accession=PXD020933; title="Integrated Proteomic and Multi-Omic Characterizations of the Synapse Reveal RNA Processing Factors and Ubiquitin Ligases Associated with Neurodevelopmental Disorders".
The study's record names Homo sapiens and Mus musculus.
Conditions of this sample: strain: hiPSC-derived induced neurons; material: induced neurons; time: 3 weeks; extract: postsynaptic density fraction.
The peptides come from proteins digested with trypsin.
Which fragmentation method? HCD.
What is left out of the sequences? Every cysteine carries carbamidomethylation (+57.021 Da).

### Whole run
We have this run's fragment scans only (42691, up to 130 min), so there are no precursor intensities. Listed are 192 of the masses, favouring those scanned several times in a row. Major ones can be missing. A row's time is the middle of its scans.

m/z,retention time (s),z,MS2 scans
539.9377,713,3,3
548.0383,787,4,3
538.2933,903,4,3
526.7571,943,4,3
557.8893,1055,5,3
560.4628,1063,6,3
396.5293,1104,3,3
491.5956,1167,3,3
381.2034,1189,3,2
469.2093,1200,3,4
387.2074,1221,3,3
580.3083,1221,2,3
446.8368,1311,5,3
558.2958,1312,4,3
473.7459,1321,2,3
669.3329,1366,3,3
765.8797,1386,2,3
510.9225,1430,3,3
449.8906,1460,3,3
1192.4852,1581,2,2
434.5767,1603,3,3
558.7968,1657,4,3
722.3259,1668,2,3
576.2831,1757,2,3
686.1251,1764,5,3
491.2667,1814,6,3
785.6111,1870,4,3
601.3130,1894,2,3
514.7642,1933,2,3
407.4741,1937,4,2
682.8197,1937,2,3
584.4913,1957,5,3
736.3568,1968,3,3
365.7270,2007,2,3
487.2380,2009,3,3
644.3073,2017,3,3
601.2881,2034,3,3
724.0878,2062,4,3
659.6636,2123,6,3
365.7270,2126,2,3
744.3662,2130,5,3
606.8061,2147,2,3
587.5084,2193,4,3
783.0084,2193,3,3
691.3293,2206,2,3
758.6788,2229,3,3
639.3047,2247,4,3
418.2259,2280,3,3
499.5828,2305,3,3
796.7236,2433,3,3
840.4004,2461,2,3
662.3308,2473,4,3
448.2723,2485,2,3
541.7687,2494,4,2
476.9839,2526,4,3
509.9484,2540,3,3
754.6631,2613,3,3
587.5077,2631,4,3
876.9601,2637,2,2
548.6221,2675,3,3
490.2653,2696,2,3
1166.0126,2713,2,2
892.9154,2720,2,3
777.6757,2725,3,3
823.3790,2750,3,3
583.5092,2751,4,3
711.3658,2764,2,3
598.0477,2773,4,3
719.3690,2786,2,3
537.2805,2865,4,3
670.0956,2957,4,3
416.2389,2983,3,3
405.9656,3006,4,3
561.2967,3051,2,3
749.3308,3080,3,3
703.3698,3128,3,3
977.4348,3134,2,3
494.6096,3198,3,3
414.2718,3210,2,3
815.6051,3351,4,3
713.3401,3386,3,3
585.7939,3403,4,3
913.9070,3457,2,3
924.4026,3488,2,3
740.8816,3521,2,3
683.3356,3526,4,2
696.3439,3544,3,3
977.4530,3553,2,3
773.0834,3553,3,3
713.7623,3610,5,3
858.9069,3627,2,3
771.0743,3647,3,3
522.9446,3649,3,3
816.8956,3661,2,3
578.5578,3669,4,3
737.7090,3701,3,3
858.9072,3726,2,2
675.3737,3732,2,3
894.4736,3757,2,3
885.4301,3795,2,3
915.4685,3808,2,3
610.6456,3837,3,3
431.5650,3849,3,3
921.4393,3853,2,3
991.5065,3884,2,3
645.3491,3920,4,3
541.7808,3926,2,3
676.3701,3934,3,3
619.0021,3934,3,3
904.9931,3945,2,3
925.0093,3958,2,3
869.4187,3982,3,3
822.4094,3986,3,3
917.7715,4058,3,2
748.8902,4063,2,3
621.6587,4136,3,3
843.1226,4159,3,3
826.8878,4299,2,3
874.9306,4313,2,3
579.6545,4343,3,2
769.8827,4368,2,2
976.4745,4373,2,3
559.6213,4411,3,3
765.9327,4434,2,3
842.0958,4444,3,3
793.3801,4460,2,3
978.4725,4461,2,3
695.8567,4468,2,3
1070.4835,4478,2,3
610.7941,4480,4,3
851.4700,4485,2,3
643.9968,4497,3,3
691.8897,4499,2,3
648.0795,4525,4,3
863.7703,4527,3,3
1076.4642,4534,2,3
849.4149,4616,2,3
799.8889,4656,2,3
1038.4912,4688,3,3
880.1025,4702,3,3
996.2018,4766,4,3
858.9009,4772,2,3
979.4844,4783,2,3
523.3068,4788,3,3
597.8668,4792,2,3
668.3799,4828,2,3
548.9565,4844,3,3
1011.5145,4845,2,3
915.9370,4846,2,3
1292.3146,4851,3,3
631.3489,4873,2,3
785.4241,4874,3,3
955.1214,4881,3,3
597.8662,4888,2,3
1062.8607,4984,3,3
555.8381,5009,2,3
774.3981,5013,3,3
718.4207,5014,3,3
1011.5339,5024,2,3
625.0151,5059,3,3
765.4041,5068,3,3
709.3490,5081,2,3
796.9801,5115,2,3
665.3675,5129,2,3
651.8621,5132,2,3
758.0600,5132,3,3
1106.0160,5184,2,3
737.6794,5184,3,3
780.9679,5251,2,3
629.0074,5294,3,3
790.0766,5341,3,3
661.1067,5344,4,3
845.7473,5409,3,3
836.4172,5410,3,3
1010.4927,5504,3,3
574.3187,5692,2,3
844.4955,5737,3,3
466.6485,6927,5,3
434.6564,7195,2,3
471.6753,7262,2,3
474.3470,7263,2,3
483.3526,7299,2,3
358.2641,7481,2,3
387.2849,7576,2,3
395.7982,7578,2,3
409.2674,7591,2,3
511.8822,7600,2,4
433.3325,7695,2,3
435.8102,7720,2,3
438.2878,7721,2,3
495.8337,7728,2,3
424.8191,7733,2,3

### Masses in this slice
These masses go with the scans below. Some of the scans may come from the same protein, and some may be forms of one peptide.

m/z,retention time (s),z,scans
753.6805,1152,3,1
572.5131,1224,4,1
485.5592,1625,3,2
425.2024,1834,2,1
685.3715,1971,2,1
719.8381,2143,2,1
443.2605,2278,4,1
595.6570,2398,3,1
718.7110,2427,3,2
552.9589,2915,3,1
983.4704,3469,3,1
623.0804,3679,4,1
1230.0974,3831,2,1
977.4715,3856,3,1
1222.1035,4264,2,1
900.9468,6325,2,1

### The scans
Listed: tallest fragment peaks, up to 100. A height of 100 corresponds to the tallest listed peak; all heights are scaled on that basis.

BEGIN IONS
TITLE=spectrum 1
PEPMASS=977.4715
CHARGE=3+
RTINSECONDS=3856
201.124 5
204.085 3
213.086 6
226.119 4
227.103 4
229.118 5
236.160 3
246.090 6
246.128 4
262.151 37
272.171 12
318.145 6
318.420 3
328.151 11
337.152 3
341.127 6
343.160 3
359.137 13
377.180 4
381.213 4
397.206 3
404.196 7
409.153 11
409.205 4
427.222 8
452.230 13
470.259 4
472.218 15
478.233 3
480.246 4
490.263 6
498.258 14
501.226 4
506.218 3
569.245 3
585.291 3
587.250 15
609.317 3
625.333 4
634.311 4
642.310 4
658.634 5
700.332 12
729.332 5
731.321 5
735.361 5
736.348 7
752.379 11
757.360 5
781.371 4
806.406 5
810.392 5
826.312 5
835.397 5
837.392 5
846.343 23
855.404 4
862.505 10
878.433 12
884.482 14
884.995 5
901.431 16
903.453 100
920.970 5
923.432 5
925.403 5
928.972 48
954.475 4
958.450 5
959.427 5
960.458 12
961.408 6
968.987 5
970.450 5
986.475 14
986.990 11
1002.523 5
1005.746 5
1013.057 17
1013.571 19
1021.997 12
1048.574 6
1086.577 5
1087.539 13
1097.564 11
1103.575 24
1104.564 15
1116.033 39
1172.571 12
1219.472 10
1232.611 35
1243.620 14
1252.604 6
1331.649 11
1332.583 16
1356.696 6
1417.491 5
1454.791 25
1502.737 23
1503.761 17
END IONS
Peak annotations: 262.151 y2 +SR; 377.180 y3 +D; 506.218 y4 +E; 634.311 y5 +K; 735.361 y6 +T; 806.406 y7 +A; 903.453 y8 +P; 452.230 y8^2; 1002.523 y9 +V; 1103.575 y10 +T; 1232.611 y11 +E; 1502.737 y14 +GNV; 928.972 y18^2; 986.475 y19^2 +D; 1021.997 y20^2 +A; 1087.539 y21^2 +M; 1116.033 y22^2 +G; 1172.571 y23^2 +L; 1252.604 y24^2 +C; 901.431 y26^3 +PT; 229.118 b2 +LD; 427.222 b4 +PT; 587.250 b5 +C; 700.332 b6 +L; 757.360 b7 +G; 959.427 b9 +MA; 409.205 b4-H2O; 569.245 b5-H2O; 201.124 a2; 213.086 internal DP; 341.127 internal PTC-H2O; 343.160 internal NVE; 359.137 internal PTC; 642.310 internal PATKED
Proposed sequence: LDPTCLGMADPASVGNVETVPATKEDSR
ID confidence: high
Source protein: G protein-regulated inducer of neurite outgrowth 1 (GPRIN1, Q7Z2K8)

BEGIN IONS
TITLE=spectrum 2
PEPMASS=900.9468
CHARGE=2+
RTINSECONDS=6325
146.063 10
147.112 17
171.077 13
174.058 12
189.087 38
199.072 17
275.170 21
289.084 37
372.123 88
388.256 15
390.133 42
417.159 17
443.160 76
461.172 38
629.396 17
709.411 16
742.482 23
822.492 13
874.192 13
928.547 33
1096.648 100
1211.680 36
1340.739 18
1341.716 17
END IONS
Peak annotations: 147.112 y1 +K; 275.170 y2 +Q; 388.256 y3 +L; 629.396 y5 +QL; 742.482 y6 +L; 928.547 y7 +W; 1096.648 y9 +PA; 1211.680 y10 +D; 1340.739 y11 +E; 174.058 b1 +(ac)-M; 289.084 b2 +D; 390.133 b3 +T; 461.172 b4 +A; 372.123 b3-H2O; 443.160 b4-H2O; 146.063 a1; 417.159 internal DTAE
Proposed sequence: (ac)-MDTAEDPAWLQLLQK
ID confidence: high
Source protein: G protein-regulated inducer of neurite outgrowth 1 (GPRIN1, Q7Z2K8)

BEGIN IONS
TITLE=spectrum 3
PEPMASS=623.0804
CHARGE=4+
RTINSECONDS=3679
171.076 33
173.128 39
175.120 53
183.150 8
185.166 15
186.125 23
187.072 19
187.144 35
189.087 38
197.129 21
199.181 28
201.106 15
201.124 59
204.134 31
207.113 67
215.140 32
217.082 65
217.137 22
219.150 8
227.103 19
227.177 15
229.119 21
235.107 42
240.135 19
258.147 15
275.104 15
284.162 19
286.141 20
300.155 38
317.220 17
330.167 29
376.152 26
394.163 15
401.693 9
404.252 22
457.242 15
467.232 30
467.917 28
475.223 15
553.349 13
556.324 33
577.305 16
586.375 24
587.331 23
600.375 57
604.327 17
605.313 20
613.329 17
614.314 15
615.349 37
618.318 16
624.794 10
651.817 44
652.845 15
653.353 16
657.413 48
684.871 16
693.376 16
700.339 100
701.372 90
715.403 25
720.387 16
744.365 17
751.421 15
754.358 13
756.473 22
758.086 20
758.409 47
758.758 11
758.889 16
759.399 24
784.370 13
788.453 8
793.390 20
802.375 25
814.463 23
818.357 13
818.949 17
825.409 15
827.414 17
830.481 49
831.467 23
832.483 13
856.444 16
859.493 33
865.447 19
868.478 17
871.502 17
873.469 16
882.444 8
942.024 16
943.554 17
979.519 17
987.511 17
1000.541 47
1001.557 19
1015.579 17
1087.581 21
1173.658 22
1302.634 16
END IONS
Peak annotations: 204.134 y2 +GK; 317.220 y3 +L; 404.252 y4 +S; 600.375 y6 +PV; 715.403 y7 +D; 814.463 y8 +V; 1173.658 y12; 587.331 y12^2; 652.845 y13^2 +M; 701.372 y14^2 +P; 467.917 y14^3; 758.889 y15^2 +D; 865.447 y17^2 +NV; 577.305 y17^3; 720.387 y21^3; 758.086 y22^3 +L; 217.082 b2 +TD; 330.167 b3 +L; 873.469 b8; 1087.581 b10 +VD; 186.125 y2-H2O; 613.329 b6-H2O; 856.444 b8-NH3; 189.087 a2; 618.318 parent-H2O^4; 240.135 internal SLG-H2O; 258.147 internal SLG; 284.162 internal PVS; 457.242 internal KNVD
Proposed sequence: TDLTSLKNVDPMSSGKVDPVSLGK at M+1
ID confidence: high
Source protein: G protein-regulated inducer of neurite outgrowth 1 (GPRIN1, Q7Z2K8)

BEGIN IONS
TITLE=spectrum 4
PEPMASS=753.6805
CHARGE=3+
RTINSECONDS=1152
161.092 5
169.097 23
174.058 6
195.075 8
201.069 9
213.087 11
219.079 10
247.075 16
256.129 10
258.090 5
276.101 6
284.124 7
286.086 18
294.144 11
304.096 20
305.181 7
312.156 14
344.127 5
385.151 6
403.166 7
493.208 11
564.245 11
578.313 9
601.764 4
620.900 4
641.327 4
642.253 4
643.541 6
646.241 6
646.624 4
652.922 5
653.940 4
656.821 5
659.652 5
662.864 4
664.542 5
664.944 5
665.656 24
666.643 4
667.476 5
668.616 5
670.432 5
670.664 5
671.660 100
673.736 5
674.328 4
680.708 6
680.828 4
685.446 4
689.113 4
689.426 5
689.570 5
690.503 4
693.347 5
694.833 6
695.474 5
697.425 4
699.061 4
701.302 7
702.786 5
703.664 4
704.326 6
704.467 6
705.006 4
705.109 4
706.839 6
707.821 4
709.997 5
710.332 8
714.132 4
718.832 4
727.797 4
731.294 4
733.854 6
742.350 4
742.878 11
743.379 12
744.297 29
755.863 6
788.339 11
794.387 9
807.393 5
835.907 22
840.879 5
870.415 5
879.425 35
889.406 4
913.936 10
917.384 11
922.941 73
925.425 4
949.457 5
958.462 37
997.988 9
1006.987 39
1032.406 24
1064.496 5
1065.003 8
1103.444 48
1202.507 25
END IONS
Peak annotations: 305.181 y3 +SAK; 578.313 y6 +TTA; 693.347 y7 +D; 794.387 y8 +T; 742.878 y15^2; 807.393 y16^2 +E; 835.907 y17^2 +G; 879.425 y18^2 +S; 922.941 y19^2 +S; 958.462 y20^2 +A; 1006.987 y21^2 +P; 671.660 y21^3; 1064.496 y22^2 +D; 709.997 y22^3; 247.075 b2 +MD; 344.127 b3 +P; 646.241 b7; 870.415 y18-H2O^2; 913.936 y19-H2O^2; 949.457 y20-H2O^2; 997.988 y21-H2O^2; 219.079 a2; 256.129 internal PAS; 284.124 internal DPA; 710.332 y22^3 M+1; 743.379 y15^2 M+1; 1065.003 y22^2 M+1
Proposed sequence: MDPASSGEGRPVSGHTDTTASAK
ID confidence: high
Source protein: G protein-regulated inducer of neurite outgrowth 1 (GPRIN1, Q7Z2K8)

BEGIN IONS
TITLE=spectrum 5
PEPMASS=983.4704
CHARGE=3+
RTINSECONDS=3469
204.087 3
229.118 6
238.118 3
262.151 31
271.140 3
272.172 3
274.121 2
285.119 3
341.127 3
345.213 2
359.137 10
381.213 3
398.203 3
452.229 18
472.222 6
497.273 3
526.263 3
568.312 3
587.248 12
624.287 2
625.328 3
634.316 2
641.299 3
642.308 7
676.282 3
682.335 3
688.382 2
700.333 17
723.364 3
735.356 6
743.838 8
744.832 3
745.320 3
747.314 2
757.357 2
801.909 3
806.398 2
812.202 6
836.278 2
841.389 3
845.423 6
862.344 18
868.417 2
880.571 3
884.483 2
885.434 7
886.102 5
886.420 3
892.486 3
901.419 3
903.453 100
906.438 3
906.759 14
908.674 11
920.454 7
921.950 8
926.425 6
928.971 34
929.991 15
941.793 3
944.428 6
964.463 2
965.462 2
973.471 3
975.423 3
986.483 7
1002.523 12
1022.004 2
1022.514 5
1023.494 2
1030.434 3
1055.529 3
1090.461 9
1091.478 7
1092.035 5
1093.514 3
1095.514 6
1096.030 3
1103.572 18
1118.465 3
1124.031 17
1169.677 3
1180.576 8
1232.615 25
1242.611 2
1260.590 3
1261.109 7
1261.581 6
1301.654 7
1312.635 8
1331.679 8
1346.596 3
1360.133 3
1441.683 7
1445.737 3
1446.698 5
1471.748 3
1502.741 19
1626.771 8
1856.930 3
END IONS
Peak annotations: 262.151 y2 +SR; 634.316 y5 +KED; 735.356 y6 +T; 806.398 y7 +A; 903.453 y8 +P; 452.229 y8^2; 1002.523 y9 +V; 1103.572 y10 +T; 1232.615 y11 +E; 1331.679 y12 +V; 1445.737 y13 +N; 723.364 y13^2; 1502.741 y14 +G; 1856.930 y18; 928.971 y18^2; 986.483 y19^2 +D; 1022.004 y20^2 +A; 1095.514 y21^2 +M(ox); 1124.031 y22^2 +G; 1180.576 y23^2 +L; 1260.590 y24^2 +C; 906.759 y26^3 +PT; 229.118 b2 +LD; 587.248 b5 +PTC; 700.333 b6 +L; 757.357 b7 +G; 975.423 b9 +M(ox)A; 1090.461 b10 +D; 885.434 y8-H2O; 886.420 y8-NH3; 920.454 y18-NH3^2; 1092.035 y22-CH4SO^2; 271.140 internal VGN; 274.121 internal CL; 341.127 internal PTC-H2O; 359.137 internal PTC; 472.222 internal PTCL; 526.263 internal PASVGN; 642.308 internal PATKED; 676.282 internal PTCLGM(ox); 1022.514 y20^2 M+1
Proposed sequence: LDPTCLGM(ox)ADPASVGNVETVPATKEDSR at M+2
ID confidence: high
Source protein: G protein-regulated inducer of neurite outgrowth 1 (GPRIN1, Q7Z2K8)

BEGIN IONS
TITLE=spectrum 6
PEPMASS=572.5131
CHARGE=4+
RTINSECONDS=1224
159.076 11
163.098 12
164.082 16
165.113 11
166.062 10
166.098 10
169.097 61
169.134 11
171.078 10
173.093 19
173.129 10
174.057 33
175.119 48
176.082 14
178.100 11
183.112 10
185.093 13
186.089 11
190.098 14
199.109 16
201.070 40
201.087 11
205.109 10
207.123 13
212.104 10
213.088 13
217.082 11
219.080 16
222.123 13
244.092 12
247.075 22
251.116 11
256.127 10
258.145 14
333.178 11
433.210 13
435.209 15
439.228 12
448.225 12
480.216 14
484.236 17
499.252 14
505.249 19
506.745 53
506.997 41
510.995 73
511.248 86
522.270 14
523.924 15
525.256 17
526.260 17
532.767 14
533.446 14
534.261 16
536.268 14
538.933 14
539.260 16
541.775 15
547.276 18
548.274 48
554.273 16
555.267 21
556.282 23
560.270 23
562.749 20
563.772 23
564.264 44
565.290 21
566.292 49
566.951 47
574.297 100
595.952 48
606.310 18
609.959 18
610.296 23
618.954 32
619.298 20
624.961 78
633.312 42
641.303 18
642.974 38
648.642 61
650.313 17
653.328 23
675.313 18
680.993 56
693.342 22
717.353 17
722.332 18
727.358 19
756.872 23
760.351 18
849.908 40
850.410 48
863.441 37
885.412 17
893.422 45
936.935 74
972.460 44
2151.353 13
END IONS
Peak annotations: 333.178 y3 +S(fo)AK; 606.310 y6 +TTA; 650.313 y13^2; 756.872 y15^2 +GR; 849.908 y17^2 +GE; 893.422 y18^2 +S; 595.952 y18^3; 936.935 y19^2 +S; 624.961 y19^3; 972.460 y20^2 +A; 648.642 y20^3; 680.993 y21^3 +P; 510.995 y21^4; 247.075 b2 +MD; 641.303 y13-H2O^2; 219.080 a2; 244.092 internal GEG; 256.127 internal PAS; 511.248 y21^4 M+1; 850.410 y17^2 M+1
Proposed sequence: MDPASSGEGRPVSGHTDTTAS(fo)AK
ID confidence: very low
Source protein: G protein-regulated inducer of neurite outgrowth 1 (GPRIN1, Q7Z2K8), if the peptide is right

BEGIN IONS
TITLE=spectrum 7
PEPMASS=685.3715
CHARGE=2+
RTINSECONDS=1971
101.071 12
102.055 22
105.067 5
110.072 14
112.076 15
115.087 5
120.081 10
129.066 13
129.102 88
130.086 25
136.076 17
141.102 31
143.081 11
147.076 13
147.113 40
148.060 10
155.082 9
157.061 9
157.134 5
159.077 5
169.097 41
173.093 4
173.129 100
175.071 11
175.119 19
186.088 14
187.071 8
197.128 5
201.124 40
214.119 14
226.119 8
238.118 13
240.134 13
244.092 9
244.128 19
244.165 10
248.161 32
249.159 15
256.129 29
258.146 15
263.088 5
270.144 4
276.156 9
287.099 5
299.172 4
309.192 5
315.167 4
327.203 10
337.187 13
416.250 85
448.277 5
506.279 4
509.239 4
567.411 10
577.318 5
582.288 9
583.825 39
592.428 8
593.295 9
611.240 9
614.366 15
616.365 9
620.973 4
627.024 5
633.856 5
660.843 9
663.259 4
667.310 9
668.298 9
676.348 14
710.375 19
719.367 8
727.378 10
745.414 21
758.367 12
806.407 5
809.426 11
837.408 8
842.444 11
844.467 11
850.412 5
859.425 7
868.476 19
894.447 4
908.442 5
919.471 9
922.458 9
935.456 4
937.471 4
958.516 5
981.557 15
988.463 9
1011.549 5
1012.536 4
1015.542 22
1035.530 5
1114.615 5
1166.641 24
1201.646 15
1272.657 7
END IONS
Peak annotations: 147.113 y1 +K; 248.161 y2 +T; 416.250 y4 +PA; 616.365 y6 +TV; 745.414 y7 +E; 844.467 y8 +V; 958.516 y9 +N; 1015.542 y10 +G; 1114.615 y11 +V; 1201.646 y12 +S; 1272.657 y13 +A; 169.097 b2 +PA; 256.129 b3 +S; 129.102 y1-H2O; 130.086 y1-NH3; 238.118 b3-H2O; 337.187 b4-H2O; 509.239 b6-NH3; 837.408 b9-H2O; 937.471 b10-NH3; 141.102 a2; 226.119 internal SVG-H2O; 240.134 internal ASV-H2O; 244.128 internal SVG; 258.146 internal ASV; 270.144 internal PAT; 315.167 internal ASVG; 102.055 immonium E
Proposed sequence: PASVGNVETVPATK
ID confidence: high
Source protein: G protein-regulated inducer of neurite outgrowth 1 (GPRIN1, Q7Z2K8)

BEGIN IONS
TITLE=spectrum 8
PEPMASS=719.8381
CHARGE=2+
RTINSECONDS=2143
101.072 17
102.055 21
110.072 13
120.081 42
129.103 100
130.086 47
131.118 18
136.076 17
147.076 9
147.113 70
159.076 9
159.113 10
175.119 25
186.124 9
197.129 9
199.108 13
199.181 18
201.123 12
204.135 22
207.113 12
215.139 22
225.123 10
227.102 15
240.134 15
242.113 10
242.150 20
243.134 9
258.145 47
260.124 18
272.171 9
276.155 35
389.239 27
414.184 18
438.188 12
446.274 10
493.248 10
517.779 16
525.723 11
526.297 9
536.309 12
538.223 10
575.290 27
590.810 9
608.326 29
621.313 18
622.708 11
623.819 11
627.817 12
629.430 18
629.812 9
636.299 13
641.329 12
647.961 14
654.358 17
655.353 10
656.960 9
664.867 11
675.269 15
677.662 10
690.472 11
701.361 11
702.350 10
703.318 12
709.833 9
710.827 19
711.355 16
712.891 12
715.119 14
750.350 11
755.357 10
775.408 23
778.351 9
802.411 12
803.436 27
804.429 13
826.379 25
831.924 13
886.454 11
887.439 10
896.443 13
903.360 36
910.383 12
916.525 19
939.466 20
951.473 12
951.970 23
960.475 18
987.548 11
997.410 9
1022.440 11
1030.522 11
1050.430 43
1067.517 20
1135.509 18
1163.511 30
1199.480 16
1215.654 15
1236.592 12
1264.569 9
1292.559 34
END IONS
Peak annotations: 147.113 y1 +K; 276.155 y2 +E; 389.239 y3 +L; 536.309 y4 +F; 517.779 y8^2; 575.290 y9^2 +D; 675.269 b6; 903.360 b8 +PM; 1050.430 b9 +F; 525.723 b9^2; 1163.511 b10 +L; 1292.559 b11 +E; 129.103 y1-H2O; 130.086 y1-NH3; 258.145 y2-H2O; 147.076 a2; 1022.440 a9; 1264.569 a11; 710.827 parent-H2O^2; 102.055 immonium E; 120.081 immonium F
Proposed sequence: SSDDRNPMFLEK
ID confidence: high
Source protein: G protein-regulated inducer of neurite outgrowth 1 (GPRIN1, Q7Z2K8)

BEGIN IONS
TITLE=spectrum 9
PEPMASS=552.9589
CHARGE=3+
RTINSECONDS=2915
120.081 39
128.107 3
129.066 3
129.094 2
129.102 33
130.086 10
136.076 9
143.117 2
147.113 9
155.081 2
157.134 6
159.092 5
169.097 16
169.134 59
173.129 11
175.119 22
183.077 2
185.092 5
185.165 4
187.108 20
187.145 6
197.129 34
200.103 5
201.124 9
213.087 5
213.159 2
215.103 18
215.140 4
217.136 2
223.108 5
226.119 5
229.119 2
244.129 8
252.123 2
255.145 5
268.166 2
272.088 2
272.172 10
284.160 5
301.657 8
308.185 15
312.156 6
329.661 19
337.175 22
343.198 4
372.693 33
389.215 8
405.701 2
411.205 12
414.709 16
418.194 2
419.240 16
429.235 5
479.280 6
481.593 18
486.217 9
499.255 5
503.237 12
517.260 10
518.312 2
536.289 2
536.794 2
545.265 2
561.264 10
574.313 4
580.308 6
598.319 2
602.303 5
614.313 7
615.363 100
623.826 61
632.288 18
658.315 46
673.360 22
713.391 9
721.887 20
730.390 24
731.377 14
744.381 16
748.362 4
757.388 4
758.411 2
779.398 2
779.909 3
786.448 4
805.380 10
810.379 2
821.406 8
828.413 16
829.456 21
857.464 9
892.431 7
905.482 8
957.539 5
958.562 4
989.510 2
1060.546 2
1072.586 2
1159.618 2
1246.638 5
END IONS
Peak annotations: 175.119 y1 +R; 272.172 y2 +P; 419.240 y3 +F; 518.312 y4 +V; 615.363 y5 +P; 308.185 y5^2; 730.390 y6 +D; 829.456 y7 +V; 479.280 y8^2 +K; 1072.586 y9 +D; 536.794 y9^2; 1159.618 y10 +S; 580.308 y10^2; 1246.638 y11 +S; 623.826 y11^2; 673.360 y12^2 +V; 721.887 y13^2 +P; 481.593 y13^3; 779.398 y14^2 +D; 215.103 b2 +VD; 312.156 b3 +P; 828.413 b8; 414.709 b8^2; 255.145 y2-NH3; 405.701 b8-H2O^2; 187.108 a2; 284.160 a3; 169.134 internal PV-CO; 185.092 internal DP-CO; 197.129 internal PV; 213.087 internal DP; 244.129 internal DK; 343.198 internal DKV; 418.194 internal SSDK; 486.217 internal PVSSD; 614.313 internal PVSSDK; 120.081 immonium F
Proposed sequence: VDPVSSDKVDPVFPR
ID confidence: high
Source protein: G protein-regulated inducer of neurite outgrowth 1 (GPRIN1, Q7Z2K8)

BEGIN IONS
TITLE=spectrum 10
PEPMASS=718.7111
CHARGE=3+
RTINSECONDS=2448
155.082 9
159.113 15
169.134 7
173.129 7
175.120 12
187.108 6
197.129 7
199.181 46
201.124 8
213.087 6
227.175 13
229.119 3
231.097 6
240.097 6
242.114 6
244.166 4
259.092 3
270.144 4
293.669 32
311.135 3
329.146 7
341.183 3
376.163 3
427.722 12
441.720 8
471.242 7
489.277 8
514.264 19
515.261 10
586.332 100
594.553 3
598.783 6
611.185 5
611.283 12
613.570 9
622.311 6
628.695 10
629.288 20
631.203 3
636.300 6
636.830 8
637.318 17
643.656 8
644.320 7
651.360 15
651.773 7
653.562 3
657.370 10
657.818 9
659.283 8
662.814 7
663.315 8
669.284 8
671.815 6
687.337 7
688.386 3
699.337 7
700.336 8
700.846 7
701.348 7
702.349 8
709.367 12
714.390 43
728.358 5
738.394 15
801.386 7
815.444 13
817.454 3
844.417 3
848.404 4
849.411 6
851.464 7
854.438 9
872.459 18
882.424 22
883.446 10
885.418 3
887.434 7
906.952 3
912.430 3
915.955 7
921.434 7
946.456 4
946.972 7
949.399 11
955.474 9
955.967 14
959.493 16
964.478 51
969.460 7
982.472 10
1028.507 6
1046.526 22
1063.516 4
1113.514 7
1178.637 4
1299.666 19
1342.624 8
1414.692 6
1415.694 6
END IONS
Peak annotations: 175.120 y1 +R; 489.277 y5; 586.332 y6 +P; 293.669 y6^2; 657.370 y7 +A; 714.390 y8 +G; 815.444 y9 +T; 872.459 y10 +G; 959.493 y11 +S; 1046.526 y12 +S; 1299.666 y15 +GPV; 1414.692 y16 +N(deam); 887.434 y20^2; 915.955 y21^2 +G; 964.478 y22^2 +P; 227.175 b2 +LI; 854.438 y10-H2O; 427.722 y10-H2O^2; 471.242 y11-H2O^2; 1028.507 y12-H2O; 699.337 y16-NH3^2; 906.952 y21-H2O^2; 955.474 y22-H2O^2; 955.967 y22-NH3^2; 199.181 a2; 155.082 internal PG; 159.113 internal VS-CO; 169.134 internal PV-CO; 173.129 internal SL-CO; 187.108 internal VS; 197.129 internal PV; 201.124 internal SL; 242.114 internal PGS; 329.146 internal PGSS; 341.183 internal GPVS; 514.264 internal PGSSGK; 1415.694 y16 M+1
Proposed sequence: LIPGSSGKN(deam)GPVSSGTGAPGSLGR
ID confidence: high
Source protein: G protein-regulated inducer of neurite outgrowth 1 (GPRIN1, Q7Z2K8)

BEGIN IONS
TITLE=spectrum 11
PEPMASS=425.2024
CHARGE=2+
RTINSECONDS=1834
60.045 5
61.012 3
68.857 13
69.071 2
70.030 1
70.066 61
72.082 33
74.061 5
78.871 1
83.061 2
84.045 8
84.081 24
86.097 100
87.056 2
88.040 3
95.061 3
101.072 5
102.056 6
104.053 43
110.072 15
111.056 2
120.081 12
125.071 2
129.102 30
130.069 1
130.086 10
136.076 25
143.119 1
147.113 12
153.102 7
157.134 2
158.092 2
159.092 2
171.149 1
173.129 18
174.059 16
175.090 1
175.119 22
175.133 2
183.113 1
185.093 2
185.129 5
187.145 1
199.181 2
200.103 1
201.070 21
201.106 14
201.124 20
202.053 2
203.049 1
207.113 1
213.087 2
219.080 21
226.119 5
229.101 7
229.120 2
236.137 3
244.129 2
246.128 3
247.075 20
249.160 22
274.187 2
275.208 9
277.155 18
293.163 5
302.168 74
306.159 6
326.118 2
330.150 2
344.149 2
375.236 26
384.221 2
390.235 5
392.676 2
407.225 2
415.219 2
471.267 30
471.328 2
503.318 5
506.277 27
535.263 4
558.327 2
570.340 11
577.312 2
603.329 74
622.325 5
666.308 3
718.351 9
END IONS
Peak annotations: 175.119 y1 +R; 274.187 y2 +V; 375.236 y3 +T; 506.277 y4 +M; 603.329 y5 +P; 302.168 y5^2; 718.351 y6 +D; 247.075 b2 +MD; 158.092 y1-NH3; 293.163 y5-H2O^2; 326.118 b3-H2O; 219.080 a2; 173.129 internal TV-CO; 183.113 internal TV-H2O; 185.093 internal DP-CO; 201.106 internal PM-CO; 201.124 internal TV; 213.087 internal DP; 229.101 internal PM; 330.150 internal PMT; 70.066 immonium P; 72.082 immonium V; 74.061 immonium T; 88.040 immonium D; 104.053 immonium M
Proposed sequence: MDPMTVR
ID confidence: high
Source protein: G protein-regulated inducer of neurite outgrowth 1 (GPRIN1, Q7Z2K8)

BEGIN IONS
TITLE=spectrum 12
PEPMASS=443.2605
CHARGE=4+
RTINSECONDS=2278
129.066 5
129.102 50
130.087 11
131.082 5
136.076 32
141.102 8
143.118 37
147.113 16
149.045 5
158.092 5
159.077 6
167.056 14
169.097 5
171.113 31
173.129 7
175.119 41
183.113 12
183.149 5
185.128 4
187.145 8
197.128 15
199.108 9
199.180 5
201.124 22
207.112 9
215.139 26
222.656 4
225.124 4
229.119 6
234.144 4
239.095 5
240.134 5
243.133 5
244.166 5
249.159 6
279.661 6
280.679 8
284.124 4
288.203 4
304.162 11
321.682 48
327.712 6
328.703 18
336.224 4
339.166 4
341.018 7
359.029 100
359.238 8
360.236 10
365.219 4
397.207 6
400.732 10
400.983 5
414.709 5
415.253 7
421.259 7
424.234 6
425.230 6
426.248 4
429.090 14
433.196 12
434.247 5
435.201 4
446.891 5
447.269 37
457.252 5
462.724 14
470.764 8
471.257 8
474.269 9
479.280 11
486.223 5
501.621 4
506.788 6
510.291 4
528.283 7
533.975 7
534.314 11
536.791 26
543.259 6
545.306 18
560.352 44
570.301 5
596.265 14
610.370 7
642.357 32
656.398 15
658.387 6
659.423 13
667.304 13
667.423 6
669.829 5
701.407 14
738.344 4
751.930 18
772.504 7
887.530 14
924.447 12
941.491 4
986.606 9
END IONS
Peak annotations: 175.119 y1 +R; 360.236 y3 +GK; 447.269 y4 +S; 560.352 y5 +L; 280.679 y5^2; 659.423 y6 +V; 772.504 y7 +L; 887.530 y8 +D; 986.606 y9 +V; 415.253 y11^3 +EK; 701.407 y13^2 +SA; 751.930 y14^2 +T; 501.621 y14^3; 533.975 y15^3 +P; 400.732 y15^4; 171.113 b2 +VA; 158.092 y1-NH3; 143.118 a2; 486.223 internal PTSAE; 400.983 y15^4 M+1; 534.314 y15^3 M+1
Proposed sequence: VAPTSAEKVDLVLSGKR
ID confidence: high
Source protein: G protein-regulated inducer of neurite outgrowth 1 (GPRIN1, Q7Z2K8)

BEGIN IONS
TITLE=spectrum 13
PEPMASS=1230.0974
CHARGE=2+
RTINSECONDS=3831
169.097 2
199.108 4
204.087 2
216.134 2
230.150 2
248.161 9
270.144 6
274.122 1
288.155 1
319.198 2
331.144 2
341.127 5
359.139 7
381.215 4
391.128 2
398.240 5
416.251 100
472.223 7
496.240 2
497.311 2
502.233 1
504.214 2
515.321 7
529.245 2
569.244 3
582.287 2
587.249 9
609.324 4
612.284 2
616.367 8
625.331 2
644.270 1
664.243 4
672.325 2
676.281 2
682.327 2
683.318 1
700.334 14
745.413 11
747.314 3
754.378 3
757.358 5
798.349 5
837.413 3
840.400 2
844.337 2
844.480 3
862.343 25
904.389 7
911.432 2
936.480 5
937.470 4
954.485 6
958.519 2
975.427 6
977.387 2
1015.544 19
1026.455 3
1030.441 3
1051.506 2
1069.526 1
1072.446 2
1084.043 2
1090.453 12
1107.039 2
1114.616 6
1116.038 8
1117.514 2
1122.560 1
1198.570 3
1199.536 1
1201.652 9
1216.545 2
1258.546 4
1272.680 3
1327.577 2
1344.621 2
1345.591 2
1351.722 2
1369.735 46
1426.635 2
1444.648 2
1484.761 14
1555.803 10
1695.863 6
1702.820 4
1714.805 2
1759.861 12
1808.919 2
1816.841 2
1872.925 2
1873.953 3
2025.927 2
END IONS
Compared with scan 1, the neutral mass is about 471.21 Da lighter. Shared peaks include scan 1's b5, b6 and b7.
Peak annotations: 248.161 y2 +TK; 319.198 y3 +A; 416.251 y4 +P; 515.321 y5 +V; 616.367 y6 +T; 745.413 y7 +E; 844.480 y8 +V; 958.519 y9 +N; 1015.544 y10 +G; 1114.616 y11 +V; 1201.652 y12 +S; 1272.680 y13 +A; 1369.735 y14 +P; 1484.761 y15 +D; 1555.803 y16 +A; 1702.820 y17 +M(ox); 1759.861 y18 +G; 1872.925 y19 +L; 1116.038 y22^2 +PTC; 587.249 b5; 700.334 b6 +L; 757.358 b7 +G; 904.389 b8 +M(ox); 975.427 b9 +A; 1090.453 b10 +D; 1258.546 b12 +PA; 1345.591 b13 +S; 1444.648 b14 +V; 1714.805 b17 +GNV; 230.150 y2-H2O; 398.240 y4-H2O; 497.311 y5-H2O; 1351.722 y14-H2O; 1695.863 y18-CH4SO; 1084.043 y22-CH4SO^2; 1107.039 y22-H2O^2; 569.244 b5-H2O; 682.327 b6-H2O; 911.432 b9-CH4SO; 1026.455 b10-CH4SO; 1072.446 b10-H2O; 1327.577 b13-H2O; 1426.635 b14-H2O; 2025.927 b20-H2O; 169.097 internal PA; 199.108 internal PT; 270.144 internal PAT; 274.122 internal CL; 331.144 internal CLG; 341.127 internal PTC-H2O; 359.139 internal PTC; 391.128 internal GM(ox)AD; 472.223 internal PTCL; 529.245 internal PTCLG; 676.281 internal PTCLGM(ox)
Proposed sequence: LDPTCLGM(ox)ADPASVGNVETVPATK
ID confidence: high
Source protein: G protein-regulated inducer of neurite outgrowth 1 (GPRIN1, Q7Z2K8)

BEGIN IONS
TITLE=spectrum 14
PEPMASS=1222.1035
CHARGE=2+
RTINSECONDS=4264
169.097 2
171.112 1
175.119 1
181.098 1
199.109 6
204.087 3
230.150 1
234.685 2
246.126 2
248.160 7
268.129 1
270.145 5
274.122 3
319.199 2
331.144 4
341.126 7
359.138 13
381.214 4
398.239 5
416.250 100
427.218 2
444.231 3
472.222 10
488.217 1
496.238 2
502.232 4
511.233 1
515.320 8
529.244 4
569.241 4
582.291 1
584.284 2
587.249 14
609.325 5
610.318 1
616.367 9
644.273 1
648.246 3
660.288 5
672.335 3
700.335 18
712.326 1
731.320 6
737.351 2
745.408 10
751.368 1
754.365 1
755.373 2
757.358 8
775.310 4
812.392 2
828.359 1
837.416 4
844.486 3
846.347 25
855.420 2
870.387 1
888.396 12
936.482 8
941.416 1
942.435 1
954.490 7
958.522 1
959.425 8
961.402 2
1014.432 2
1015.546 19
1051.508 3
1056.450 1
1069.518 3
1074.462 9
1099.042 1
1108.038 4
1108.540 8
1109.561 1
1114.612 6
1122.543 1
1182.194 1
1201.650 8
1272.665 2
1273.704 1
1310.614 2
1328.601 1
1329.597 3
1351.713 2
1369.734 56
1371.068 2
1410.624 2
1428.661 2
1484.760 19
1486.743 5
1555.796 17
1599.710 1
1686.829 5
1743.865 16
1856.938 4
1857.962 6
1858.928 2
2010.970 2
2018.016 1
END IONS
Against scan 13, this peptide measures about 15.99 Da lighter. Recurring here: scan 13's y9, y10, y11, y12, y13, y14, y15 and y16. Shifted by that mass: scan 13's b8 to 888.396, b9 to 959.425, b10 to 1074.462, b13 to 1329.597, b14 to 1428.661.
Peak annotations: 248.160 y2 +TK; 319.199 y3 +A; 416.250 y4 +P; 515.320 y5 +V; 616.367 y6 +T; 745.408 y7 +E; 844.486 y8 +V; 958.522 y9 +N; 1015.546 y10 +G; 1114.612 y11 +V; 1201.650 y12 +S; 1272.665 y13 +A; 1369.734 y14 +P; 1484.760 y15 +D; 1555.796 y16 +A; 1686.829 y17 +M; 1743.865 y18 +G; 1856.938 y19 +L; 1108.038 y22^2 +PTC; 427.218 b4; 587.249 b5 +C; 700.335 b6 +L; 757.358 b7 +G; 888.396 b8 +M; 959.425 b9 +A; 1074.462 b10 +D; 1329.597 b13 +PAS; 1428.661 b14 +V; 1599.710 b16 +GN; 230.150 y2-H2O; 398.239 y4-H2O; 1351.713 y14-H2O; 1099.042 y22-H2O^2; 569.241 b5-H2O; 870.387 b8-H2O; 941.416 b9-H2O; 1056.450 b10-H2O; 1410.624 b14-H2O; 672.335 a6; 169.097 internal PA; 171.112 internal LG; 181.098 internal PT-H2O; 199.109 internal PT; 246.126 internal CL-CO; 270.145 internal PAT; 274.122 internal CL; 331.144 internal CLG; 341.126 internal PTC-H2O; 359.138 internal PTC; 472.222 internal PTCL; 529.244 internal PTCLG; 660.288 internal PTCLGM; 1108.540 y22^2 M+1
Proposed sequence: LDPTCLGMADPASVGNVETVPATK
ID confidence: high
Source protein: G protein-regulated inducer of neurite outgrowth 1 (GPRIN1, Q7Z2K8)

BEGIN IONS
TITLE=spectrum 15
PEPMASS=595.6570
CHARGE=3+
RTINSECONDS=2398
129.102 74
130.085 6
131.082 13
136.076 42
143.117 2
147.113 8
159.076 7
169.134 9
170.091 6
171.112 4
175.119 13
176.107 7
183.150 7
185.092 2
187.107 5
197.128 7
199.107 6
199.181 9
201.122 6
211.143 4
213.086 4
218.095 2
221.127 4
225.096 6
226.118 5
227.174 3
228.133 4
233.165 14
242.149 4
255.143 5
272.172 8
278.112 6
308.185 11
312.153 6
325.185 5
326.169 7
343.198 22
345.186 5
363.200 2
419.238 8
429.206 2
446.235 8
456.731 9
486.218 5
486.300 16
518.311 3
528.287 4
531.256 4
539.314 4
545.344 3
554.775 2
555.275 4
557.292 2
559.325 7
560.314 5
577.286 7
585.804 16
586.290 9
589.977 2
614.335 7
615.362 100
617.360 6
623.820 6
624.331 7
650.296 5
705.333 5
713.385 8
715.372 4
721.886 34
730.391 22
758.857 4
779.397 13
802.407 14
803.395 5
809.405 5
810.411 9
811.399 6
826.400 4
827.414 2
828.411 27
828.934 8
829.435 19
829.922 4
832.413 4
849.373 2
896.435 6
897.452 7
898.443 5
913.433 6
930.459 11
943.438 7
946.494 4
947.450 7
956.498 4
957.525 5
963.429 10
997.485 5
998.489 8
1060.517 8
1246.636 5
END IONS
Against scan 9, the neutral mass is about 128.09 Da heavier. The peaks in common include scan 9's y4, y5, y5^2, y6, y11, y11^2, y13^2 and y14^2. Moved by the same mass: scan 9's b2 to 343.198 (b3 here), b8 to 956.498 (b9 here).
Peak annotations: 175.119 y1 +R; 272.172 y2 +P; 419.238 y3 +F; 518.311 y4 +V; 615.362 y5 +P; 308.185 y5^2; 730.391 y6 +D; 1246.636 y11; 623.820 y11^2; 721.886 y13^2 +PV; 779.397 y14^2 +D; 828.934 y15^2 +V; 343.198 b3 +KVD; 539.314 b5 +PV; 713.385 b7 +SS; 828.411 b8 +D; 956.498 b9 +K; 528.287 b10^2 +V; 585.804 b11^2 +D; 255.143 y2-NH3; 211.143 b2-NH3; 325.185 b3-H2O; 326.169 b3-NH3; 810.411 b8-H2O; 811.399 b8-NH3; 577.286 b11-NH3^2; 589.977 parent-NH3^3; 486.218 internal PVSSD
Proposed sequence: KVDPVSSDKVDPVFPR
ID confidence: high
Source protein: G protein-regulated inducer of neurite outgrowth 1 (GPRIN1, Q7Z2K8)

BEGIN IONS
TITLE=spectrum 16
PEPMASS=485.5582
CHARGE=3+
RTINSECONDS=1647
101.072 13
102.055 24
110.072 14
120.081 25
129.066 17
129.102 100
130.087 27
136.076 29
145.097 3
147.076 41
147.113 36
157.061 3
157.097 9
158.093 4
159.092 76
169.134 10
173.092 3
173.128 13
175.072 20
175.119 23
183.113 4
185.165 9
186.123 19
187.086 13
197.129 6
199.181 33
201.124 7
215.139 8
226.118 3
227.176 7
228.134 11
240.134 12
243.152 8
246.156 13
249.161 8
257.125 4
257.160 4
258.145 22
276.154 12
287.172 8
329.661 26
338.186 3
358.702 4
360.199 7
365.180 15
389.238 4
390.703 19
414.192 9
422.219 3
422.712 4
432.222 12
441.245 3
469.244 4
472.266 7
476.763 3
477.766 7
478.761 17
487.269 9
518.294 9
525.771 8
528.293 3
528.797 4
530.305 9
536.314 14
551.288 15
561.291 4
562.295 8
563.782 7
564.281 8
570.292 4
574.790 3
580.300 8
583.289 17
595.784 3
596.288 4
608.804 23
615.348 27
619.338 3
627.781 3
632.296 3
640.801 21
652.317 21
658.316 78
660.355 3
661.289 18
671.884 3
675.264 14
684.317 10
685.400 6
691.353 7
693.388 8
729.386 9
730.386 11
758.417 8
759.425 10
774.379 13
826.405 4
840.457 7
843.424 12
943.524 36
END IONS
Compared with scan 8, the neutral mass is about 15.99 Da heavier. Recurring here: scan 8's b6, y1, y2, y3 and y4. Moved by the same mass, divided by the ion's charge: that scan's y8^2 to 525.771, y9^2 to 583.289.
Peak annotations: 147.113 y1 +K; 276.154 y2 +E; 389.238 y3 +L; 536.314 y4 +F; 390.703 y6^2 +PM(ox); 525.771 y8^2 +RN; 583.289 y9^2 +D; 640.801 y10^2 +D; 684.317 y11^2 +S; 175.072 b2 +SS; 675.264 b6; 129.102 y1-H2O; 130.087 y1-NH3; 258.145 y2-H2O; 518.294 y4-H2O; 358.702 y6-CH4SO^2; 551.288 y9-CH4SO^2; 608.804 y10-CH4SO^2; 632.296 y10-NH3^2; 652.317 y11-CH4SO^2; 157.061 b2-H2O; 147.076 a2; 102.055 immonium E; 120.081 immonium F
Proposed sequence: SSDDRNPM(ox)FLEK
ID confidence: high
Source protein: G protein-regulated inducer of neurite outgrowth 1 (GPRIN1, Q7Z2K8)

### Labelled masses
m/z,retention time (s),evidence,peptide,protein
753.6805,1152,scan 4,MDPASSGEGRPVSGHTDTTASAK,GPRIN1
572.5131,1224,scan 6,MDPASSGEGRPVSGHTDTTAS(fo)AK (only a guess),"GPRIN1, if the peptide is right"
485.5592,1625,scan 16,SSDDRNPM(ox)FLEK,GPRIN1
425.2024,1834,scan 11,MDPMTVR,GPRIN1
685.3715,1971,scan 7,PASVGNVETVPATK,GPRIN1
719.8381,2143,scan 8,SSDDRNPMFLEK,GPRIN1
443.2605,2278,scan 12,VAPTSAEKVDLVLSGKR,GPRIN1
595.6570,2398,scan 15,KVDPVSSDKVDPVFPR,GPRIN1
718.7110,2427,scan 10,LIPGSSGKN(deam)GPVSSGTGAPGSLGR,GPRIN1
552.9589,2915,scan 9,VDPVSSDKVDPVFPR,GPRIN1
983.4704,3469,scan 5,LDPTCLGM(ox)ADPASVGNVETVPATKEDSR at M+2,GPRIN1
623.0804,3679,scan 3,TDLTSLKNVDPMSSGKVDPVSLGK at M+1,GPRIN1
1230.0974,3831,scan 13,LDPTCLGM(ox)ADPASVGNVETVPATK,GPRIN1
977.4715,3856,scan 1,LDPTCLGMADPASVGNVETVPATKEDSR,GPRIN1
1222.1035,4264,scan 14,LDPTCLGMADPASVGNVETVPATK,GPRIN1
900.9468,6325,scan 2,(ac)-MDTAEDPAWLQLLQK,GPRIN1

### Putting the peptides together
- Scans 1, 2, 3, 4, 5, 7, 8, 9, 10, 11, 12, 13, 14, 15 and 16: 12 peptides of G protein-regulated inducer of neurite outgrowth 1 (GPRIN1, Q7Z2K8). These scans cover residues 1-15, 141-152, 201-207, 240-255, 273-289, 321-372 and 377-423 of its 1008 residues. Scan 6 may belong here too.